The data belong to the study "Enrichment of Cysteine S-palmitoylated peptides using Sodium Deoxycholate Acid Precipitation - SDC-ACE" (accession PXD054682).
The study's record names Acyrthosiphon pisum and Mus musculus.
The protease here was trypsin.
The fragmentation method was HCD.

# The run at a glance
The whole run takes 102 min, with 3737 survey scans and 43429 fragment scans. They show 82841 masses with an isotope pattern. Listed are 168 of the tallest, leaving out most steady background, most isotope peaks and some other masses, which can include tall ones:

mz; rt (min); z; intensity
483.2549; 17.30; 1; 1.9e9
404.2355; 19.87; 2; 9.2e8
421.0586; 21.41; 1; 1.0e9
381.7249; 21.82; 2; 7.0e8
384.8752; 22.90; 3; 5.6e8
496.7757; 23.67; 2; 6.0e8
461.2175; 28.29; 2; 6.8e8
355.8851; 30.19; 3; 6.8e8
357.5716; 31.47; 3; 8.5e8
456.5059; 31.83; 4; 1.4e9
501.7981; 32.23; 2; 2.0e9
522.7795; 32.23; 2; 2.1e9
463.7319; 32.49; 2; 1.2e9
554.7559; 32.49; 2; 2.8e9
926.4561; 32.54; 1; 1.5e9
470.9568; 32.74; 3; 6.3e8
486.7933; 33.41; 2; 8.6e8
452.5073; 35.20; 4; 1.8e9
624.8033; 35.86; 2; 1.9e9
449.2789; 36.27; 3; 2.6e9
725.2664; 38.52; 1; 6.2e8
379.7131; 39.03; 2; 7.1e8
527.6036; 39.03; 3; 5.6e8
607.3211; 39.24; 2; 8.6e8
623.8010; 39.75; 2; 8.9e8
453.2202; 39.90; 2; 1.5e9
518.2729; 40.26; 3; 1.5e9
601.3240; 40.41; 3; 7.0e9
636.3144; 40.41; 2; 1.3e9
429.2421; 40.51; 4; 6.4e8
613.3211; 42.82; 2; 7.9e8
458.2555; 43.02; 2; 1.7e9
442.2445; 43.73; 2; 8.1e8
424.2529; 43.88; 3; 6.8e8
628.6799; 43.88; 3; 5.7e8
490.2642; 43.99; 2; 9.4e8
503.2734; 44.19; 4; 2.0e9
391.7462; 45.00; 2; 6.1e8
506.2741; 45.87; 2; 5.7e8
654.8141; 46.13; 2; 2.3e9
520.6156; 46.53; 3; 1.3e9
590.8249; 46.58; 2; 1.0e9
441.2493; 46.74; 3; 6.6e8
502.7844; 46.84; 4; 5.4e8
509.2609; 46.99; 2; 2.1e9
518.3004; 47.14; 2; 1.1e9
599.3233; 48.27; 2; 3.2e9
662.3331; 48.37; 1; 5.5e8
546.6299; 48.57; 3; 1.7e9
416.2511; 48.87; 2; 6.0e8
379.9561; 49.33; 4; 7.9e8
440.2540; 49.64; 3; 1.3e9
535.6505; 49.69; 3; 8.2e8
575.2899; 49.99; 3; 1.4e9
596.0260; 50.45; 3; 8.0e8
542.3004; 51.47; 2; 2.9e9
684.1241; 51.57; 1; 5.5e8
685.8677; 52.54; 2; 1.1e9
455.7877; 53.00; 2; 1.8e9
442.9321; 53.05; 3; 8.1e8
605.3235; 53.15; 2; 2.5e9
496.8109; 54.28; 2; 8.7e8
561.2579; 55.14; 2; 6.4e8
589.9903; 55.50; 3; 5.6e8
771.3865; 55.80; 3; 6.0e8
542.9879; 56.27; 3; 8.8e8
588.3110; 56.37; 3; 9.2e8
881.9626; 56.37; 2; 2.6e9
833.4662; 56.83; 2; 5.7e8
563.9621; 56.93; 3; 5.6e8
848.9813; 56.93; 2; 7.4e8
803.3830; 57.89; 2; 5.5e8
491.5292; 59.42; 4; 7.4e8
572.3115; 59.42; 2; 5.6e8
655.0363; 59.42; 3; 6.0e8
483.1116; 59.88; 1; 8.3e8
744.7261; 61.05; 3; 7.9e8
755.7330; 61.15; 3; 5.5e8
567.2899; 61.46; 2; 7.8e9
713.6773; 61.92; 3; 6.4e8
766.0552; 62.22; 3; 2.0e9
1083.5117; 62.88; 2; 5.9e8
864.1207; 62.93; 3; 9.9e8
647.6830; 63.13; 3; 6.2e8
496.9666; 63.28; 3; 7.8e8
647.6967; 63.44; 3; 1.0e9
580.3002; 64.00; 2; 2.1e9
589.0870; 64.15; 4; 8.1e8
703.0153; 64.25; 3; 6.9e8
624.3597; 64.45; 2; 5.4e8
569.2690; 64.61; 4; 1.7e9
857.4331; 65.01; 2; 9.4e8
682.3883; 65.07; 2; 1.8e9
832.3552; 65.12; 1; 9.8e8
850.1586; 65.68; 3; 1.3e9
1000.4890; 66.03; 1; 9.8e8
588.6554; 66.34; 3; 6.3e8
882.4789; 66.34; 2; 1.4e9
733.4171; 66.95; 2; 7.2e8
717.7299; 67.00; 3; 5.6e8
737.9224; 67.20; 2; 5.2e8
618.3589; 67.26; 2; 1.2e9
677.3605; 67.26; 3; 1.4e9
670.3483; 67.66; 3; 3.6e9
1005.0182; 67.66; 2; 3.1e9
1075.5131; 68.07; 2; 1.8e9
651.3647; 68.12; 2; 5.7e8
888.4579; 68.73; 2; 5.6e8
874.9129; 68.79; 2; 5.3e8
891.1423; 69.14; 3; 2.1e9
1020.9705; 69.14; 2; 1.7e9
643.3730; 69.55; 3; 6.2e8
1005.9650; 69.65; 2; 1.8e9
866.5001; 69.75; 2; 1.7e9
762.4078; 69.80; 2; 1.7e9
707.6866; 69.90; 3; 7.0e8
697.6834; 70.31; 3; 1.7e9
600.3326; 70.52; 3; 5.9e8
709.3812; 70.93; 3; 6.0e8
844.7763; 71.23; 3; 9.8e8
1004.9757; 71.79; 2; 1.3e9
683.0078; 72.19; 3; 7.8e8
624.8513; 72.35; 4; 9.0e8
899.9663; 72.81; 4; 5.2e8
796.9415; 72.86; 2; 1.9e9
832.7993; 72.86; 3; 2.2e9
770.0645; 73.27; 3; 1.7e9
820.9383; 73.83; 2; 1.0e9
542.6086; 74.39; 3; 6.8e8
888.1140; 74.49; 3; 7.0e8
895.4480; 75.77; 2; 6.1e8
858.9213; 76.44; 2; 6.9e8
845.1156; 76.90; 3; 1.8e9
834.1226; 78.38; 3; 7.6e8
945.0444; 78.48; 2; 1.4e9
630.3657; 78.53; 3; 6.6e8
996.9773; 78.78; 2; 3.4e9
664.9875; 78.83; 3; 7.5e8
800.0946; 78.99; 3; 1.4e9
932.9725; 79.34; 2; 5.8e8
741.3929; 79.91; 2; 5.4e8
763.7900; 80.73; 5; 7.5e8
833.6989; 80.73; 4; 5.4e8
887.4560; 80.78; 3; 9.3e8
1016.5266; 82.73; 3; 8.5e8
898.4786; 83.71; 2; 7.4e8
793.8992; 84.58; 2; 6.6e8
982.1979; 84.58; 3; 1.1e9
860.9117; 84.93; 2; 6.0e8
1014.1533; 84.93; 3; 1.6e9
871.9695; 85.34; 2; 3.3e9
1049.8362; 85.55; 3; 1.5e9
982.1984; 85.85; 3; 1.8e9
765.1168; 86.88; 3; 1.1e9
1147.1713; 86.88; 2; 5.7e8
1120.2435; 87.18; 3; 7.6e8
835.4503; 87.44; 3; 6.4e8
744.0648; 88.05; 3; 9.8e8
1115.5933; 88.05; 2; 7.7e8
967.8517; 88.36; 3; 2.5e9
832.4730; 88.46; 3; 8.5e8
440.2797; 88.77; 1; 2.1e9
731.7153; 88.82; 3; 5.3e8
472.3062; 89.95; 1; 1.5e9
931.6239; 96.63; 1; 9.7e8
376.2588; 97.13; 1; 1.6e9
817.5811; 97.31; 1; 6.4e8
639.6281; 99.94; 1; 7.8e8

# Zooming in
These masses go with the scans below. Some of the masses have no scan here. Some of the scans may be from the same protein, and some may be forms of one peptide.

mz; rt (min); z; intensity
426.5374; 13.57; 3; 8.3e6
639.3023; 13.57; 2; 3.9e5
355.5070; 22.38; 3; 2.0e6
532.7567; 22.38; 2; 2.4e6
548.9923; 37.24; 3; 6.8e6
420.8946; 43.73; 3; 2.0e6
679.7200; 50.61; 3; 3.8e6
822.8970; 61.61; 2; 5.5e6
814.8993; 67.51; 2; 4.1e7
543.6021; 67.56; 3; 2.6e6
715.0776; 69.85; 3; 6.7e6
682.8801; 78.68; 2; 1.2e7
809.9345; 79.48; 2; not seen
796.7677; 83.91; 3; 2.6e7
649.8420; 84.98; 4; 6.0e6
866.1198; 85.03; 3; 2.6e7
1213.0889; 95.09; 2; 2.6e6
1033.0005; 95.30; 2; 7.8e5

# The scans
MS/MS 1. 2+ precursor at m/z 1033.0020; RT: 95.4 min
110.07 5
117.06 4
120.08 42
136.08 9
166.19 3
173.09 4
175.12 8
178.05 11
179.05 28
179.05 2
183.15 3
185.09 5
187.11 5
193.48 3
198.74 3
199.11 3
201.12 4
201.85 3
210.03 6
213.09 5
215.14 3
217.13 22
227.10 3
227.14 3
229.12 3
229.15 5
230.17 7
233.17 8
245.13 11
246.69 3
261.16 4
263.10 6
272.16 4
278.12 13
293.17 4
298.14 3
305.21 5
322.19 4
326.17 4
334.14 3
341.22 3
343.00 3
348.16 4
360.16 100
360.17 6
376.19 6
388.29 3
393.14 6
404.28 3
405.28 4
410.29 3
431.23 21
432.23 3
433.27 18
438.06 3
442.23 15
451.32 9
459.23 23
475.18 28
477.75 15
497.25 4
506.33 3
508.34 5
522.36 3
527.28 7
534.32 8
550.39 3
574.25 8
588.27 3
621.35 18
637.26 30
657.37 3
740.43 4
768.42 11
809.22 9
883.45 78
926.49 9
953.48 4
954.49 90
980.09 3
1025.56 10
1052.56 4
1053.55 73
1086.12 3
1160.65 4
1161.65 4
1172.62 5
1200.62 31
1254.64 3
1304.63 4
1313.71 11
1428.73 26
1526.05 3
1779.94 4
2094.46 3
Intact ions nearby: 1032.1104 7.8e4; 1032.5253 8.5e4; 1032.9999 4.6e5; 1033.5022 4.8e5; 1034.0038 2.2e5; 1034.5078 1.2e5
Putative IDs:
  [TMTpro]-QTSFDAVFLDPFDVC[Carbamidomethyl] [99%]
Protein: UDP-glucuronosyltransferase 1A7 (Ugt1a7, Q6ZQM8)
Fragment ions: 179.05: y1; 278.12: y2; 393.14: y3; 637.26: y5; 433.27: b1; 534.32: b2; 621.35: b3; 768.42: b4; 883.45: b5; 954.49: b6; 1053.55: b7; 1200.62: b8; 1313.71: b9; 1428.73: b10; 405.28: a1; 506.33: a2; 740.43: a4; 926.49: a6; 1025.56: a7; 1172.62: a8; 185.09: internal DP-CO; 201.12: internal LD-CO; 213.09: internal DP; 217.13: internal PF-CO; 229.12: internal LD; 233.17: internal FL-CO; 245.13: internal PF; 261.16: internal FL; 263.10: internal FD; 326.17: internal LDP; 334.14: internal FDA; 360.16: internal DPF; 376.19: internal FLD; 459.23: internal PFDV; 475.18: internal DPFD; 120.08: imm(F); 305.21: cleaved tag

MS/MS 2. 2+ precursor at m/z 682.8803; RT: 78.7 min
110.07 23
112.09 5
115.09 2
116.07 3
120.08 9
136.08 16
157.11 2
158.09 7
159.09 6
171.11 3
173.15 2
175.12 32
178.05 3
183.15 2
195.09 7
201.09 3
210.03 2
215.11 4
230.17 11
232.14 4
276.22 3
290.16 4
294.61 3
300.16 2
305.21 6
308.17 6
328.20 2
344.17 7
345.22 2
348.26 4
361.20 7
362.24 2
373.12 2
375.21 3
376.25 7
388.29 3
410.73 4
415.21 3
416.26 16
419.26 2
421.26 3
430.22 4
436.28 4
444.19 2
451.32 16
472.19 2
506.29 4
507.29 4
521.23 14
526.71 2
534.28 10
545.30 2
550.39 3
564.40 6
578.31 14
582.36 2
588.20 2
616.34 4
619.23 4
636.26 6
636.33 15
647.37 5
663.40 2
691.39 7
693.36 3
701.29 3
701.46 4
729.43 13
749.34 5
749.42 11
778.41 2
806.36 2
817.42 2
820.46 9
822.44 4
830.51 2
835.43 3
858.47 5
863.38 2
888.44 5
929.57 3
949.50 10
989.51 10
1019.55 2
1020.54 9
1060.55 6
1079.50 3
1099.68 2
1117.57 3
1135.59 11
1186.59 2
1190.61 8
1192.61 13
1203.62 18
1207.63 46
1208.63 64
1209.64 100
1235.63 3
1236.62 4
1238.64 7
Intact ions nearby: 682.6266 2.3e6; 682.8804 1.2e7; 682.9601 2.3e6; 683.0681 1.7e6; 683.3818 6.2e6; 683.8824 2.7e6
Putative IDs:
  [TMTpro]-AMEIAEALGR [99%]
Protein: UDP-glucuronosyltransferase 1A7 (Ugt1a7, Q6ZQM8) (or a close relative)
Fragment ions: 175.12: y1; 232.14: y2; 345.22: y3; 416.26: y4; 545.30: y5; 616.34: y6; 729.43: y7; 858.47: y8; 989.51: y9; 376.25: b1; 507.29: b2; 636.33: b3; 749.42: b4; 820.46: b5; 949.50: b6; 1020.54: b7; 157.11: y1-H2O; 158.09: y1-NH3; 215.11: y2-NH3; 328.20: y3-NH3; 348.26: a1; 112.09: imm(R-NH3); 305.21: cleaved tag

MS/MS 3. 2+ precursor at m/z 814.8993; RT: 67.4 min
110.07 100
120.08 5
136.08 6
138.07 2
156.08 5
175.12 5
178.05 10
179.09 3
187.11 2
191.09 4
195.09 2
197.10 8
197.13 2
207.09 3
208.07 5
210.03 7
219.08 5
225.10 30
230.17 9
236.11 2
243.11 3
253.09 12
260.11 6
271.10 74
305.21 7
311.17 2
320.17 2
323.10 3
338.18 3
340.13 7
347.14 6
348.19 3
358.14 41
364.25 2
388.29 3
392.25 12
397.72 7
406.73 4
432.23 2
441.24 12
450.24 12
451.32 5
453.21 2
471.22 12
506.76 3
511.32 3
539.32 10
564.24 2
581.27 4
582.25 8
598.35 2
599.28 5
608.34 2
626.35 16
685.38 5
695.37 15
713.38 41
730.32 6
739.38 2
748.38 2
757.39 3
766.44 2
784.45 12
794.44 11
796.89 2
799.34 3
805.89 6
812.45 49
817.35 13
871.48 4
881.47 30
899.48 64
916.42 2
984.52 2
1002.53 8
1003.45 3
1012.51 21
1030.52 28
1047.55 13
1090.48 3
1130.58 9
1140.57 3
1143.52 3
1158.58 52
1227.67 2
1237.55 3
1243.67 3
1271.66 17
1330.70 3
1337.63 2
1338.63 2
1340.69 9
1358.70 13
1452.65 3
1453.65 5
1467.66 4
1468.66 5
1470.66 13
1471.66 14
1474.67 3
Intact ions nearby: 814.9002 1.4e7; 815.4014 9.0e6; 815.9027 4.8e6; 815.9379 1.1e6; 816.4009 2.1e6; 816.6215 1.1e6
Putative IDs:
  [TMTpro]-SFSSVSMQLSHD [99%]
Protein: Caveolin-2 (Cav2, Q9WVC3)
Fragment ions: 271.10: y2; 358.14: y3; 471.22: y4; 599.28: y5; 730.32: y6; 817.35: y7; 916.42: y8; 1003.45: y9; 1090.48: y10; 1237.55: y11; 392.25: b1; 539.32: b2; 626.35: b3; 713.38: b4; 812.45: b5; 899.48: b6; 1030.52: b7; 1158.58: b8; 1271.66: b9; 1358.70: b10; 748.38: b11²⁺; 253.09: y2-H2O; 340.13: y3-H2O; 453.21: y4-H2O; 581.27: y5-H2O; 582.25: y5-NH3; 799.34: y7-H2O; 608.34: b3-H2O; 695.37: b4-H2O; 794.44: b5-H2O; 881.47: b6-H2O; 1012.51: b7-H2O; 1140.57: b8-H2O; 1340.69: b10-H2O; 739.38: b11-H2O²⁺; 364.25: a1; 511.32: a2; 598.35: a3; 685.38: a4; 784.45: a5; 871.48: a6; 1002.53: a7; 1130.58: a8; 1243.67: a9; 1330.70: a10; 805.89: precursor-H2O²⁺; 187.11: internal SV; 191.09: internal SM-CO; 197.10: internal SH-CO; 207.09: internal SH-H2O; 219.08: internal SM; 225.10: internal SH; 260.11: internal MQ; 320.17: internal LSH-H2O; 338.18: internal LSH; 347.14: internal SMQ; 110.07: imm(H); 120.08: imm(F); 305.21: cleaved tag

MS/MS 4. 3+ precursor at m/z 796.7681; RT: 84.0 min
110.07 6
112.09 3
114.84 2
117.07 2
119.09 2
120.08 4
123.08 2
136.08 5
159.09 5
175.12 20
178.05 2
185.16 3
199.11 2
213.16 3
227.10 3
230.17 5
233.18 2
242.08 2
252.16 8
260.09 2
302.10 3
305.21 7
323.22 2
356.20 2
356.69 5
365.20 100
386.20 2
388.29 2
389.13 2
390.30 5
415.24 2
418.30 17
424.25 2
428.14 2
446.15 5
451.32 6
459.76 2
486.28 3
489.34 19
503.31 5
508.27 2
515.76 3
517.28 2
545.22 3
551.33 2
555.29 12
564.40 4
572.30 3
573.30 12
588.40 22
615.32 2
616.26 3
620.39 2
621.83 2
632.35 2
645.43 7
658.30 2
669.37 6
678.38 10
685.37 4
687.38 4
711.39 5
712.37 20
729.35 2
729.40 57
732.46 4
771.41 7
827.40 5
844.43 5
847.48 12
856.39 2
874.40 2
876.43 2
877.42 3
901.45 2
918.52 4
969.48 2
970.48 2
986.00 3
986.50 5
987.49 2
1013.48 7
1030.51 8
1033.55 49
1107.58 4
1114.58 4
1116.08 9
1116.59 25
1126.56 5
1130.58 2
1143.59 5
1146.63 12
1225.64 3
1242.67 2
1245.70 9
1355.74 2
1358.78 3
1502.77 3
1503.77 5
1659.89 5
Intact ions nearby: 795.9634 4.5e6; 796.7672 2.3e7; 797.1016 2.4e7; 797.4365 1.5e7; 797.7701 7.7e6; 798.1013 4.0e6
Putative IDs:
  [TMTpro]-IAVGSDADIVIWDPEATRR [99%]
Protein: Dihydropyrimidinase (Dpys, Q9EQF5)
Fragment ions: 175.12: y1; 503.31: y4; 252.16: y4²⁺; 632.35: y5; 729.40: y6; 365.20: y6²⁺; 844.43: y7; 1030.51: y8; 515.76: y8²⁺; 1143.59: y9; 572.30: y9²⁺; 1242.67: y10; 621.83: y10²⁺; 1355.74: y11; 678.38: y11²⁺; 771.41: y13²⁺; 986.00: y18²⁺; 418.30: b1; 489.34: b2; 588.40: b3; 645.43: b4; 732.46: b5; 847.48: b6; 918.52: b7; 1033.55: b8; 1146.63: b9; 1245.70: b10; 1358.78: b11; 1659.89: b13; 415.24: y3-NH3; 486.28: y4-NH3; 615.32: y5-NH3; 711.39: y6-H2O; 712.37: y6-NH3; 356.20: y6-H2O²⁺; 356.69: y6-NH3²⁺; 827.40: y7-NH3; 1013.48: y8-NH3; 1126.56: y9-NH3; 1225.64: y10-NH3; 669.37: y11-H2O²⁺; 390.30: a1; 185.16: internal IV-CO; 199.11: internal PE-CO; 213.16: internal IV; 227.10: internal PE; 242.08: internal GSD-H2O; 260.09: internal GSD; 302.10: internal DAD; 389.13: internal SDAD; 555.29: internal PEATR; 112.09: imm(R-NH3); 159.09: imm(W); 305.21: cleaved tag; 986.50: y18²⁺+i

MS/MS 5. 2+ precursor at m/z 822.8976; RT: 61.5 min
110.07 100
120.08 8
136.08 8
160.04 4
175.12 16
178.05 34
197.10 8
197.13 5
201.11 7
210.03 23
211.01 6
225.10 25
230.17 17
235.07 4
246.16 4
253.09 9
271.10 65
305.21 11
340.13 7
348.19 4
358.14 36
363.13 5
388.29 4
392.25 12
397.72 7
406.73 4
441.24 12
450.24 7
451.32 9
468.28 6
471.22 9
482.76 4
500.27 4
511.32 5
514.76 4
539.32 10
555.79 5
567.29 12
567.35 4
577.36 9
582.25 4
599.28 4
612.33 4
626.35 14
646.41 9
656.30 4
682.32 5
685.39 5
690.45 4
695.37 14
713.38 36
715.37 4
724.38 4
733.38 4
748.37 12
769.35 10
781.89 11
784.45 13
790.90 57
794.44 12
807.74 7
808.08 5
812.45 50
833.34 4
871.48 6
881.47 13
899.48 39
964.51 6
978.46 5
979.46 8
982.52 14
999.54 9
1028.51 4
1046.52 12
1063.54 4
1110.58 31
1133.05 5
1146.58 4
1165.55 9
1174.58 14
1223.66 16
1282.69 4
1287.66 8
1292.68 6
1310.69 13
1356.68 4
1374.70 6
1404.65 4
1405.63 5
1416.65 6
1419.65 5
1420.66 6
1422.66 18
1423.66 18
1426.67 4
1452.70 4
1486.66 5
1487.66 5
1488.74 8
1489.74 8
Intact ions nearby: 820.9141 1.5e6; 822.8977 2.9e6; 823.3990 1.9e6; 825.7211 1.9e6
Against scan 3, the neutral mass is about 16.00 Da heavier. The peaks in common include scan 3's b3, b4, b5, b6, y2, y3, y4 and y5. Shifted by that mass: that scan's b7 to 1046.52, b8 to 1174.58, b9 to 1287.66, b10 to 1374.70, y7 to 833.34.
Putative IDs:
  [TMTpro]-SFSSVSM[Oxidation]QLSHD [99%]
Protein: Caveolin-2 (Cav2, Q9WVC3)
Fragment ions: 271.10: y2; 358.14: y3; 471.22: y4; 599.28: y5; 833.34: y7; 392.25: b1; 539.32: b2; 626.35: b3; 713.38: b4; 812.45: b5; 899.48: b6; 1046.52: b7; 1174.58: b8; 1287.66: b9; 1374.70: b10; 253.09: y2-H2O; 340.13: y3-H2O; 582.25: y5-NH3; 682.32: y6-CH4SO; 769.35: y7-CH4SO; 695.37: b4-H2O; 794.44: b5-H2O; 881.47: b6-H2O; 982.52: b7-CH4SO; 1028.51: b7-H2O; 1110.58: b8-CH4SO; 1223.66: b9-CH4SO; 1310.69: b10-CH4SO; 1356.68: b10-H2O; 511.32: a2; 685.39: a4; 784.45: a5; 871.48: a6; 1146.58: a8; 790.90: precursor-CH4SO²⁺; 197.10: internal SH-CO; 225.10: internal SH; 235.07: internal SM[Oxidation]; 363.13: internal SM[Oxidation]Q; 110.07: imm(H); 120.08: imm(F); 305.21: cleaved tag

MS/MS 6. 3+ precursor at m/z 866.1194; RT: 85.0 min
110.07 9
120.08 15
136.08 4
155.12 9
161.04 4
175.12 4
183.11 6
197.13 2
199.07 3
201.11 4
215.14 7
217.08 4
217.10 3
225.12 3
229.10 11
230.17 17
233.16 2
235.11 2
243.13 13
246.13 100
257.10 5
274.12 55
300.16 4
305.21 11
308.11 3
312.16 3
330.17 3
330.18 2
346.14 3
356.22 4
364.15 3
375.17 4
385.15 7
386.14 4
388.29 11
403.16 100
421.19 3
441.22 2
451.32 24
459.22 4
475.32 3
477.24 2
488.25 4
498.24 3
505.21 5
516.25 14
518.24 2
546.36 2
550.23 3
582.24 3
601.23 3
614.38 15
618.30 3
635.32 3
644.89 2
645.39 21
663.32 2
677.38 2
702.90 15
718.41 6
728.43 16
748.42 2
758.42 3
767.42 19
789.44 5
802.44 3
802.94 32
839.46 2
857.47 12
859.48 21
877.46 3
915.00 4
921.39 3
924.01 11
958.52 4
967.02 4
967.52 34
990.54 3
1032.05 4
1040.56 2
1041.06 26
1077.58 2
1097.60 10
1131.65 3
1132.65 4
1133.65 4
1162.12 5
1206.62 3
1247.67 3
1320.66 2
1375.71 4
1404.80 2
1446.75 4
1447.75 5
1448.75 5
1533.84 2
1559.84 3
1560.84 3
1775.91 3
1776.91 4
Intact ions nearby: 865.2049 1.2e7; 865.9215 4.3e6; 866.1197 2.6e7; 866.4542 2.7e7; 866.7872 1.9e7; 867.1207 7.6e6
Putative IDs:
  C[Carbamidomethyl]LELFSELAEDK[TMTpro]ENYK[TMTpro] [99%]
Protein: Heat shock protein HSP 90-beta (Hsp90ab1, P11499)
Fragment ions: 451.32: y1; 614.38: y2; 728.43: y3; 857.47: y4; 645.39: y5²⁺; 1404.80: y6; 702.90: y6²⁺; 1533.84: y7; 767.42: y7²⁺; 802.94: y8²⁺; 859.48: y9²⁺; 924.01: y10²⁺; 967.52: y11²⁺; 1041.06: y12²⁺; 1097.60: y13²⁺; 1162.12: y14²⁺; 274.12: b2; 403.16: b3; 516.25: b4; 663.32: b5; 839.46: y4-H2O; 758.42: y7-H2O²⁺; 915.00: y10-H2O²⁺; 958.52: y11-H2O²⁺; 1032.05: y12-H2O²⁺; 385.15: b3-H2O; 498.24: b4-H2O; 246.13: a2; 375.17: a3; 488.25: a4; 635.32: a5; 199.07: internal SE-H2O; 215.14: internal LE-CO; 217.08: internal SE; 217.10: internal FS-H2O; 225.12: internal LE-H2O; 235.11: internal FS; 243.13: internal LE; 312.16: internal SEL-H2O; 330.17: internal SEL; 346.14: internal FSE-H2O; 356.22: internal LEL; 364.15: internal FSE; 477.24: internal ELFS; 677.38: internal EDK[TMTpro]; 748.42: internal AEDK[TMTpro]; 120.08: imm(F); 136.08: imm(Y); 305.21: cleaved tag

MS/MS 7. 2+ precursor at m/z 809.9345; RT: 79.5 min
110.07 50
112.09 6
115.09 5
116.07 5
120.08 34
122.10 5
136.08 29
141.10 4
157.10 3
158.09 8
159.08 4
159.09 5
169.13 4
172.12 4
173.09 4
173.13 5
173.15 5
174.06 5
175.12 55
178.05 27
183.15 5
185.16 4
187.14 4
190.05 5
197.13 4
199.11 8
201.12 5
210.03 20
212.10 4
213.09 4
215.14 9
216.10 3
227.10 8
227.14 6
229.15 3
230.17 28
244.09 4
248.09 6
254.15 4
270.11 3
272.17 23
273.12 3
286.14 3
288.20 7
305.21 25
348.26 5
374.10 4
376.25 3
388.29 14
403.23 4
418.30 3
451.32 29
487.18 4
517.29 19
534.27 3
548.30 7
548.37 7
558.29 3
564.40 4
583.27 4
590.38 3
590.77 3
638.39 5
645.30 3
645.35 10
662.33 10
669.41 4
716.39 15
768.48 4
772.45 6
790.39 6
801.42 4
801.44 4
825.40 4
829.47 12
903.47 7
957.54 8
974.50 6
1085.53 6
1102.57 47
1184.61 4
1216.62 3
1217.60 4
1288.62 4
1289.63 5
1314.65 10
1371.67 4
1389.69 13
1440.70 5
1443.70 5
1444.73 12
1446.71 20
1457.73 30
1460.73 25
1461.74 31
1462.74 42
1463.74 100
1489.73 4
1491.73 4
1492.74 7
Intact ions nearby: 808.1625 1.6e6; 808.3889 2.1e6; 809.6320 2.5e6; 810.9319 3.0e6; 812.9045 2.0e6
Putative IDs:
  [TMTpro]-PDQALQQMLDR [99%]
Protein: E3 ubiquitin-protein ligase MARCHF5 (Marchf5, Q3KNM2)
Fragment ions: 175.12: y1; 403.23: y3; 534.27: y4; 662.33: y5; 790.39: y6; 903.47: y7; 974.50: y8; 1102.57: y9; 1217.60: y10; 517.29: b2; 645.35: b3; 716.39: b4; 829.47: b5; 957.54: b6; 1216.62: b8; 1444.73: b10; 158.09: y1-NH3; 273.12: y2-NH3; 645.30: y5-NH3; 1085.53: y9-NH3; 801.42: precursor-NH3²⁺; 112.09: imm(R-NH3); 305.21: cleaved tag

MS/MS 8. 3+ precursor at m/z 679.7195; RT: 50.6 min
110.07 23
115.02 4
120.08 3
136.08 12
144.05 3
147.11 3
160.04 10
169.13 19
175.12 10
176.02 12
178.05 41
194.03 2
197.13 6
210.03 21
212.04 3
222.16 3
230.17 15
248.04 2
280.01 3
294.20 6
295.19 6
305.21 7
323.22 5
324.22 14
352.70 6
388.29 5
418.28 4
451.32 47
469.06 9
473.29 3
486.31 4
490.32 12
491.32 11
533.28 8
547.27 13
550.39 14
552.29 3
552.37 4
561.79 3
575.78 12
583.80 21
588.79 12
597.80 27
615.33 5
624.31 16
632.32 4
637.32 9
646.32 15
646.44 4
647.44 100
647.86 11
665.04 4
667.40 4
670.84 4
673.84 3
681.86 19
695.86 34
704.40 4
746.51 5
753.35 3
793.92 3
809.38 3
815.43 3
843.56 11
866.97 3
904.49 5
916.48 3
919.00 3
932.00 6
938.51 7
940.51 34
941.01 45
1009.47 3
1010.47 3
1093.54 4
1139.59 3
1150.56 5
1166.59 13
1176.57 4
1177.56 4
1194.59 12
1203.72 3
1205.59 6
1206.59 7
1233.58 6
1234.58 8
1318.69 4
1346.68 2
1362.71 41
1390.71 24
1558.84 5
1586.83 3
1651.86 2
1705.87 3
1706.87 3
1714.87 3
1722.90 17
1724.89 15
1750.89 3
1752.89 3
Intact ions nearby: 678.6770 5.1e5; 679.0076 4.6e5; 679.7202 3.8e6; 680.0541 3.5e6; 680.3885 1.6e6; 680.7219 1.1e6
Putative IDs:
  [TMTpro]-QRDQTC[Carbamidomethyl]TPVPVK[TMTpro] [99%]
Protein: Dihydropyrimidinase (Dpys, Q9EQF5)
Fragment ions: 451.32: y1; 550.39: y2; 647.44: y3; 324.22: y3²⁺; 746.51: y4; 843.56: y5; 295.19: b2²⁺; 704.40: b3; 352.70: b3²⁺; 1093.54: b6; 547.27: b6²⁺; 1194.59: b7; 597.80: b7²⁺; 646.32: b8²⁺; 1390.71: b9; 695.86: b9²⁺; 1586.83: b11; 793.92: b11²⁺; 815.43: b4-NH3; 916.48: b5-NH3; 1176.57: b7-H2O; 1177.56: b7-NH3; 588.79: b7-H2O²⁺; 637.32: b8-H2O²⁺; 1166.59: a7; 1362.71: a9; 1558.84: a11; 305.21: cleaved tag

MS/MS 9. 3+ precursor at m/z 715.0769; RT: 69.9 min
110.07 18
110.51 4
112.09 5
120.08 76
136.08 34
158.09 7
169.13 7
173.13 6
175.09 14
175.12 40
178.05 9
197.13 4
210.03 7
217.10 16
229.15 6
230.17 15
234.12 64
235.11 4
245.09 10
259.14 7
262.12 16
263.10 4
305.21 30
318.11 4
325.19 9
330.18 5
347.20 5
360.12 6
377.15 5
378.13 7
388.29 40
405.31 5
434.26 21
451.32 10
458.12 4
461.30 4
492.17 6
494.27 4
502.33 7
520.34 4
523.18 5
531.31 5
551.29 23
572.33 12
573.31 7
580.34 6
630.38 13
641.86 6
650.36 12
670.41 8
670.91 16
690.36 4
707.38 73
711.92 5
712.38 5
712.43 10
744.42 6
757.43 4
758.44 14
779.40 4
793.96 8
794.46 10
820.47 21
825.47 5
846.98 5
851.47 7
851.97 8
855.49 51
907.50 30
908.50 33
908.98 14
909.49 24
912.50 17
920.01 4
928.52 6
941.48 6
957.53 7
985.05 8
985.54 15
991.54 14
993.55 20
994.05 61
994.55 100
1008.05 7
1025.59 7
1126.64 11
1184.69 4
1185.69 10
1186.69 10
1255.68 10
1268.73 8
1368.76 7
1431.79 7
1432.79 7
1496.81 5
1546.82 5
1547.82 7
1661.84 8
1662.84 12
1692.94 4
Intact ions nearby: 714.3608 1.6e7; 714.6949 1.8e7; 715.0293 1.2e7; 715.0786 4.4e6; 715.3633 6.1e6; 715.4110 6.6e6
Putative IDs:
  [TMTpro]-EPVQLETLSIRGNNIR [99%]
Protein: Small nuclear ribonucleoprotein Sm D1 (Snrpd1, P62315)
Fragment ions: 175.12: y1; 573.31: y5; 572.33: y10²⁺; 757.43: y13²⁺; 855.49: y15²⁺; 434.26: b1; 531.31: b2; 630.38: b3; 758.44: b4; 928.52: b14²⁺; 158.09: y1-NH3; 712.38: y6-NH3; 825.47: y7-NH3; 912.50: y8-NH3; 1025.59: y9-NH3; 1126.64: y10-NH3; 1255.68: y11-NH3; 1368.76: y12-NH3; 1496.81: y13-NH3; 1692.94: y15-NH3; 846.98: y15-NH3²⁺; 920.01: b14-NH3²⁺; 112.09: imm(R-NH3); 305.21: cleaved tag

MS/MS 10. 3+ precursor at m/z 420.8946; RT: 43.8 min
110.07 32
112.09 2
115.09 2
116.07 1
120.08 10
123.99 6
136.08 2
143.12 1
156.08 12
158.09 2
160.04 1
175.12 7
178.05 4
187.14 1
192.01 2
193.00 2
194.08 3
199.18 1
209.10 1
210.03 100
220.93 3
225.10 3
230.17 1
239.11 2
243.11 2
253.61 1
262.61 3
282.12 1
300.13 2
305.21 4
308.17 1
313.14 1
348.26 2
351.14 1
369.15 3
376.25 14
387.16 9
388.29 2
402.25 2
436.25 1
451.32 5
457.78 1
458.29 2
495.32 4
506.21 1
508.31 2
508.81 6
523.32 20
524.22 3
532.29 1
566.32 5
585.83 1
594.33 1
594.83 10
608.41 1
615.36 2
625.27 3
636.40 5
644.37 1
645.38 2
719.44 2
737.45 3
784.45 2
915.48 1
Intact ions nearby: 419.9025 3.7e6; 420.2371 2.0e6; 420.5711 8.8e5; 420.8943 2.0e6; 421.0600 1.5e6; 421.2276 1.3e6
Putative IDs:
  [TMTpro]-AFITHSGSH [99%]
Protein: UDP-glucuronosyltransferase 1A7 (Ugt1a7, Q6ZQM8) (or a close relative)
Fragment ions: 156.08: y1; 243.11: y2; 300.13: y3; 387.16: y4; 524.22: y5; 262.61: y5²⁺; 625.27: y6; 313.14: y6²⁺; 376.25: b1; 523.32: b2; 636.40: b3; 737.45: b4; 225.10: y2-H2O; 282.12: y3-H2O; 369.15: y4-H2O; 506.21: y5-H2O; 253.61: y5-H2O²⁺; 719.44: b4-H2O; 348.26: a1; 495.32: a2; 608.41: a3; 239.11: internal TH; 110.07: imm(H); 120.08: imm(F); 305.21: cleaved tag

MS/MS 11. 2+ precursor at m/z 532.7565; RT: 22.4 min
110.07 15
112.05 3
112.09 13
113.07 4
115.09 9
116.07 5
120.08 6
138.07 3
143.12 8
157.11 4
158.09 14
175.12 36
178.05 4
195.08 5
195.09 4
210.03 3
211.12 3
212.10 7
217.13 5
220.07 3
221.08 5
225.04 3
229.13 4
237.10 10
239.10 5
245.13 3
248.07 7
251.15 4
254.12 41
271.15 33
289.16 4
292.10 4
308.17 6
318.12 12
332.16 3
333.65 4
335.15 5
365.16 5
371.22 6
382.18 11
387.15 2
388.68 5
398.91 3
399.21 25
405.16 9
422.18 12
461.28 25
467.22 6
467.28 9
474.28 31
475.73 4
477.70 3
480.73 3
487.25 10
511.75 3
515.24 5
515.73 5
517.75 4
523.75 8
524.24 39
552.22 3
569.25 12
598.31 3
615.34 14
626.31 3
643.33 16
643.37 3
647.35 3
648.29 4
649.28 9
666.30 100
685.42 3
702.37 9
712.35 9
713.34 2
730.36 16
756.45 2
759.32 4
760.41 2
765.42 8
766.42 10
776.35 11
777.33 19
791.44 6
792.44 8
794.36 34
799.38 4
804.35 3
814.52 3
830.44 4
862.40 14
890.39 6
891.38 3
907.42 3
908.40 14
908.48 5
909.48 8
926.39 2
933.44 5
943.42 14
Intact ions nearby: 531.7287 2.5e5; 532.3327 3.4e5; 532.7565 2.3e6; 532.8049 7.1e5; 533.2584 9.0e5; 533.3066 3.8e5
Putative IDs:
  NRQPFSC[Carbamidomethyl]R [99%]
Protein: Very long chain fatty acid elongase 5 (Elovl5, Q8BHI7)
Fragment ions: 175.12: y1; 335.15: y2; 422.18: y3; 569.25: y4; 666.30: y5; 333.65: y5²⁺; 794.36: y6; 475.73: y7²⁺; 271.15: b2; 399.21: b3; 643.33: b5; 730.36: b6; 890.39: b7; 157.11: y1-H2O; 158.09: y1-NH3; 318.12: y2-NH3; 405.16: y3-NH3; 552.22: y4-NH3; 648.29: y5-H2O; 649.28: y5-NH3; 776.35: y6-H2O; 777.33: y6-NH3; 388.68: y6-H2O²⁺; 933.44: y7-NH3; 467.22: y7-NH3²⁺; 254.12: b2-NH3; 382.18: b3-NH3; 626.31: b5-NH3; 712.35: b6-H2O; 713.34: b6-NH3; 371.22: a3; 615.34: a5; 702.37: a6; 862.40: a7; 523.75: precursor-H2O²⁺; 524.24: precursor-NH3²⁺; 217.13: internal PF-CO; 245.13: internal PF; 248.07: internal SC[Carbamidomethyl]; 332.16: internal PFS; 112.09: imm(R-NH3); 120.08: imm(F)

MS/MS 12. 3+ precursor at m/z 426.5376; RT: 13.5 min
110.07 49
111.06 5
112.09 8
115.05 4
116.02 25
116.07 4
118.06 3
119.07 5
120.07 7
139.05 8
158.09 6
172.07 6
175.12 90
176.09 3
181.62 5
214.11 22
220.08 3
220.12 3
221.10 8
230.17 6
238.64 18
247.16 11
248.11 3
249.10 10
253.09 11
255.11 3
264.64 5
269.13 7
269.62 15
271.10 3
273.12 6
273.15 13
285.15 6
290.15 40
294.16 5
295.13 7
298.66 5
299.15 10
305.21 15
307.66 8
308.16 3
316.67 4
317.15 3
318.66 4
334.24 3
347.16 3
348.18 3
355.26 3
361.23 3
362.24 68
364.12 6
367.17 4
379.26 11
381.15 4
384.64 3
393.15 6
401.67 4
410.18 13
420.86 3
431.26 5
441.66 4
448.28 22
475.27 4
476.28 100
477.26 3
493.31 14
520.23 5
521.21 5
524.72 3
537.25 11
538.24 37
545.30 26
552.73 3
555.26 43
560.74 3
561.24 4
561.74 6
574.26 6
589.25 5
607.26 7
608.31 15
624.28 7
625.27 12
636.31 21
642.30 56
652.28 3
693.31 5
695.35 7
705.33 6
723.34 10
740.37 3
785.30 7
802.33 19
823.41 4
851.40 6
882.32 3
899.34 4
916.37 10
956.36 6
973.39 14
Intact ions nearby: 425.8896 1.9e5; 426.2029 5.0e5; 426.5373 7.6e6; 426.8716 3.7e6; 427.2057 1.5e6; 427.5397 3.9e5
Putative IDs:
  [TMTpro]-GNC[Carbamidomethyl]SQHDR [99%]
Protein: Protein pelota homolog (Pelo, Q80X73)
Fragment ions: 175.12: y1; 290.15: y2; 214.11: y3²⁺; 555.26: y4; 642.30: y5; 802.33: y6; 401.67: y6²⁺; 916.37: y7; 362.24: b1; 476.28: b2; 636.31: b3; 723.34: b4; 851.40: b5; 158.09: y1-NH3; 273.12: y2-NH3; 410.18: y3-NH3; 537.25: y4-H2O; 538.24: y4-NH3; 269.13: y4-H2O²⁺; 269.62: y4-NH3²⁺; 624.28: y5-H2O; 625.27: y5-NH3; 785.30: y6-NH3; 393.15: y6-NH3²⁺; 899.34: y7-NH3; 705.33: b4-H2O; 334.24: a1; 448.28: a2; 608.31: a3; 695.35: a4; 823.41: a5; 420.86: precursor-NH3³⁺; 253.09: internal HD; 381.15: internal QHD; 110.07: imm(H); 112.09: imm(R-NH3); 305.21: cleaved tag

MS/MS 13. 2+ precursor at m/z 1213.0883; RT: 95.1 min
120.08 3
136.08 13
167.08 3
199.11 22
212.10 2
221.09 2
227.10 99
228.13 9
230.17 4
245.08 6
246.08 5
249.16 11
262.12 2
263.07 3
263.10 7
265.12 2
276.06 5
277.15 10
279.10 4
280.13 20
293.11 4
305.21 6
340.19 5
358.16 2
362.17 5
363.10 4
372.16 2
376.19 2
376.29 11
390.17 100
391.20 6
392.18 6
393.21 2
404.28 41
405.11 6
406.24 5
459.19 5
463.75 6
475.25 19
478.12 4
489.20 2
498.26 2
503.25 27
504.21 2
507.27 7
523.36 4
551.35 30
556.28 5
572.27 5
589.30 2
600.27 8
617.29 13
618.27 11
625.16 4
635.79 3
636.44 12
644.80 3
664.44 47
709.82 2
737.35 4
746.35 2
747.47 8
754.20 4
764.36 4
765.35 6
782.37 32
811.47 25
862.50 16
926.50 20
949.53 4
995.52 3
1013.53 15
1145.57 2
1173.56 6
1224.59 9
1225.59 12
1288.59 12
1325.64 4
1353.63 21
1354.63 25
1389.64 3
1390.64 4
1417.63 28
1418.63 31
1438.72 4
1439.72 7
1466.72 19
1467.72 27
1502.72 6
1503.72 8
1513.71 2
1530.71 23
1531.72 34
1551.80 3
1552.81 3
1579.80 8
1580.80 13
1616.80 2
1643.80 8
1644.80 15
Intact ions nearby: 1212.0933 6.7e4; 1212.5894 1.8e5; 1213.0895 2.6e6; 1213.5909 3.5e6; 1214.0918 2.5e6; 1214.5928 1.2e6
Putative IDs:
  [TMTpro]-VFIM[Oxidation]DSC[Carbamidomethyl]DELIPEYLNF [99%]
Protein: Heat shock protein HSP 90-beta (Hsp90ab1, P11499)
Fragment ions: 280.13: y2; 393.21: y3; 556.28: y4; 782.37: y6; 404.28: b1; 551.35: b2; 664.44: b3; 811.47: b4; 926.50: b5; 1013.53: b6; 1173.56: b7; 1288.59: b8; 1417.63: b9; 1530.71: b10; 1643.80: b11; 262.12: y2-H2O; 263.10: y2-NH3; 376.19: y3-NH3; 764.36: y6-H2O; 765.35: y6-NH3; 747.47: b4-CH4SO; 862.50: b5-CH4SO; 949.53: b6-CH4SO; 995.52: b6-H2O; 1224.59: b8-CH4SO; 1353.63: b9-CH4SO; 1466.72: b10-CH4SO; 1579.80: b11-CH4SO; 376.29: a1; 523.36: a2; 636.44: a3; 1145.57: a7; 1389.64: a9; 1502.72: a10; 340.19: internal IPE; 358.16: internal DEL; 363.10: internal DSC[Carbamidomethyl]; 372.16: internal PEY-H2O; 390.17: internal PEY; 391.20: internal YLN; 405.11: internal C[Carbamidomethyl]DE; 478.12: internal DSC[Carbamidomethyl]D; 503.25: internal IPEY; 617.29: internal PEYLN; 120.08: imm(F); 136.08: imm(Y); 305.21: cleaved tag; 1225.59: b8-CH4SO+i; 1354.63: b9-CH4SO+i; 1390.64: a9+i; 1418.63: b9+i; 1467.72: b10-CH4SO+i; 1503.72: a10+i; 1531.72: b10+i; 1580.80: b11-CH4SO+i; 1644.80: b11+i

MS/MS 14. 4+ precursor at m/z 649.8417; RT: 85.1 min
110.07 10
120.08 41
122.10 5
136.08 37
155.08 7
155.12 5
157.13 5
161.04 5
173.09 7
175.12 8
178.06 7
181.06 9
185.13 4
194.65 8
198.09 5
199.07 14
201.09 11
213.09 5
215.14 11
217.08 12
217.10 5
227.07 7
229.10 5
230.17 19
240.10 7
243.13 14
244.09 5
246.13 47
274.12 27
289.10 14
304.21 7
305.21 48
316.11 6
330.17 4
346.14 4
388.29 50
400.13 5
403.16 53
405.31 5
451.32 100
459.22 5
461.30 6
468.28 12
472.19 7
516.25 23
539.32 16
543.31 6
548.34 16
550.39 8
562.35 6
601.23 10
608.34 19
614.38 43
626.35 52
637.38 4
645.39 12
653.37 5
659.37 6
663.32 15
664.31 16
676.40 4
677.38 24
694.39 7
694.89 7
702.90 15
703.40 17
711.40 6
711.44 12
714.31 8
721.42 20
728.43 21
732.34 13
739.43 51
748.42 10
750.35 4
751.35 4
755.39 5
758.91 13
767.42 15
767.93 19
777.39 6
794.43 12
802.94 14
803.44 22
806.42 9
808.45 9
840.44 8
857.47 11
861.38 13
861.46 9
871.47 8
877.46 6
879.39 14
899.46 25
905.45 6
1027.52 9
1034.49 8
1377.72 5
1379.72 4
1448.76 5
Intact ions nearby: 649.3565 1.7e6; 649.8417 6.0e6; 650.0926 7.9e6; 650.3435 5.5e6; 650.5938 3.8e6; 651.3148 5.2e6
Same neutral mass as scan 6, at another charge and at about the same time. The peaks in common include scan 6's y1, y2, y3, y4, y5²⁺, y6²⁺, y7²⁺ and y8²⁺.
Putative IDs:
  C[Carbamidomethyl]LELFSELAEDK[TMTpro]ENYK[TMTpro] [99%]
Protein: Heat shock protein HSP 90-beta (Hsp90ab1, P11499)
Fragment ions: 451.32: y1; 614.38: y2; 728.43: y3; 857.47: y4; 645.39: y5²⁺; 702.90: y6²⁺; 767.42: y7²⁺; 802.94: y8²⁺; 274.12: b2; 403.16: b3; 516.25: b4; 663.32: b5; 750.35: b6; 879.39: b7; 711.40: y3-NH3; 840.44: y4-NH3; 694.39: y6-NH3²⁺; 758.91: y7-NH3²⁺; 794.43: y8-NH3²⁺; 732.34: b6-H2O; 861.38: b7-H2O; 246.13: a2; 316.11: internal AED; 330.17: internal SEL; 659.37: internal EDK[TMTpro]-H2O; 676.40: internal K[TMTpro]EN; 677.38: internal EDK[TMTpro]; 748.42: internal AEDK[TMTpro]; 806.42: internal EDK[TMTpro]E; 120.08: imm(F); 136.08: imm(Y); 305.21: cleaved tag; 694.89: y6-NH3²⁺+i; 703.40: y6²⁺+i; 767.93: y7²⁺+i; 803.44: y8²⁺+i

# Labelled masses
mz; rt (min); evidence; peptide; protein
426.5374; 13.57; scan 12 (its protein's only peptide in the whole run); [TMTpro]-GNC[Carbamidomethyl]SQHDR; Pelo (rests on one peptide)
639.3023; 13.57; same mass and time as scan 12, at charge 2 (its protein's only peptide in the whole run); [TMTpro]-GNC[Carbamidomethyl]SQHDR; Pelo (rests on one peptide)
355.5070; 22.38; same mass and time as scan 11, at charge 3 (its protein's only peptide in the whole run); NRQPFSC[Carbamidomethyl]R; Elovl5 (rests on one peptide)
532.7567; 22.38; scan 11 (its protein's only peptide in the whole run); NRQPFSC[Carbamidomethyl]R; Elovl5 (rests on one peptide)
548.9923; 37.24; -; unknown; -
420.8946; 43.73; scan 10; [TMTpro]-AFITHSGSH; Ugt1a7 (or a close relative)
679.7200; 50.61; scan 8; [TMTpro]-QRDQTC[Carbamidomethyl]TPVPVK[TMTpro]; Dpys
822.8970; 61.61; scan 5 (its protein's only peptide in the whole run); [TMTpro]-SFSSVSM[Oxidation]QLSHD; Cav2 (rests on one peptide)
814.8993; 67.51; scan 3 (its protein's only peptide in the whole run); [TMTpro]-SFSSVSMQLSHD; Cav2 (rests on one peptide)
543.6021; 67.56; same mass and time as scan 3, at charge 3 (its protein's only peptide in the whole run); [TMTpro]-SFSSVSMQLSHD; Cav2 (rests on one peptide)
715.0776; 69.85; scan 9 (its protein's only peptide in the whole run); [TMTpro]-EPVQLETLSIRGNNIR; Snrpd1 (rests on one peptide)
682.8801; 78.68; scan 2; [TMTpro]-AMEIAEALGR; Ugt1a7 (or a close relative)
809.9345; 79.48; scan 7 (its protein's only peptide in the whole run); [TMTpro]-PDQALQQMLDR; Marchf5 (rests on one peptide)
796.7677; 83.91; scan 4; [TMTpro]-IAVGSDADIVIWDPEATRR; Dpys
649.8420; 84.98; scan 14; C[Carbamidomethyl]LELFSELAEDK[TMTpro]ENYK[TMTpro]; Hsp90ab1
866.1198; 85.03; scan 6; C[Carbamidomethyl]LELFSELAEDK[TMTpro]ENYK[TMTpro]; Hsp90ab1
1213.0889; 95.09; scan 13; [TMTpro]-VFIM[Oxidation]DSC[Carbamidomethyl]DELIPEYLNF; Hsp90ab1
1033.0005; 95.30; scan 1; [TMTpro]-QTSFDAVFLDPFDVC[Carbamidomethyl]; Ugt1a7

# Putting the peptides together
- Scans 1, 2 and 10: 3 peptides of UDP-glucuronosyltransferase 1A7 (Ugt1a7, Q6ZQM8). These scans cover residues 140-154, 317-326 and 366-374 of its 531 residues. 2 of the peptides could also come from a close relative.
- Scans 4 and 8: 2 peptides of Dihydropyrimidinase (Dpys, Q9EQF5). These scans cover residues 395-413 and 478-489 of its 519 residues.
- Scans 6, 13 and 14: 2 peptides of Heat shock protein HSP 90-beta (Hsp90ab1, P11499). These scans cover residues 360-376 and 412-427 of its 724 residues.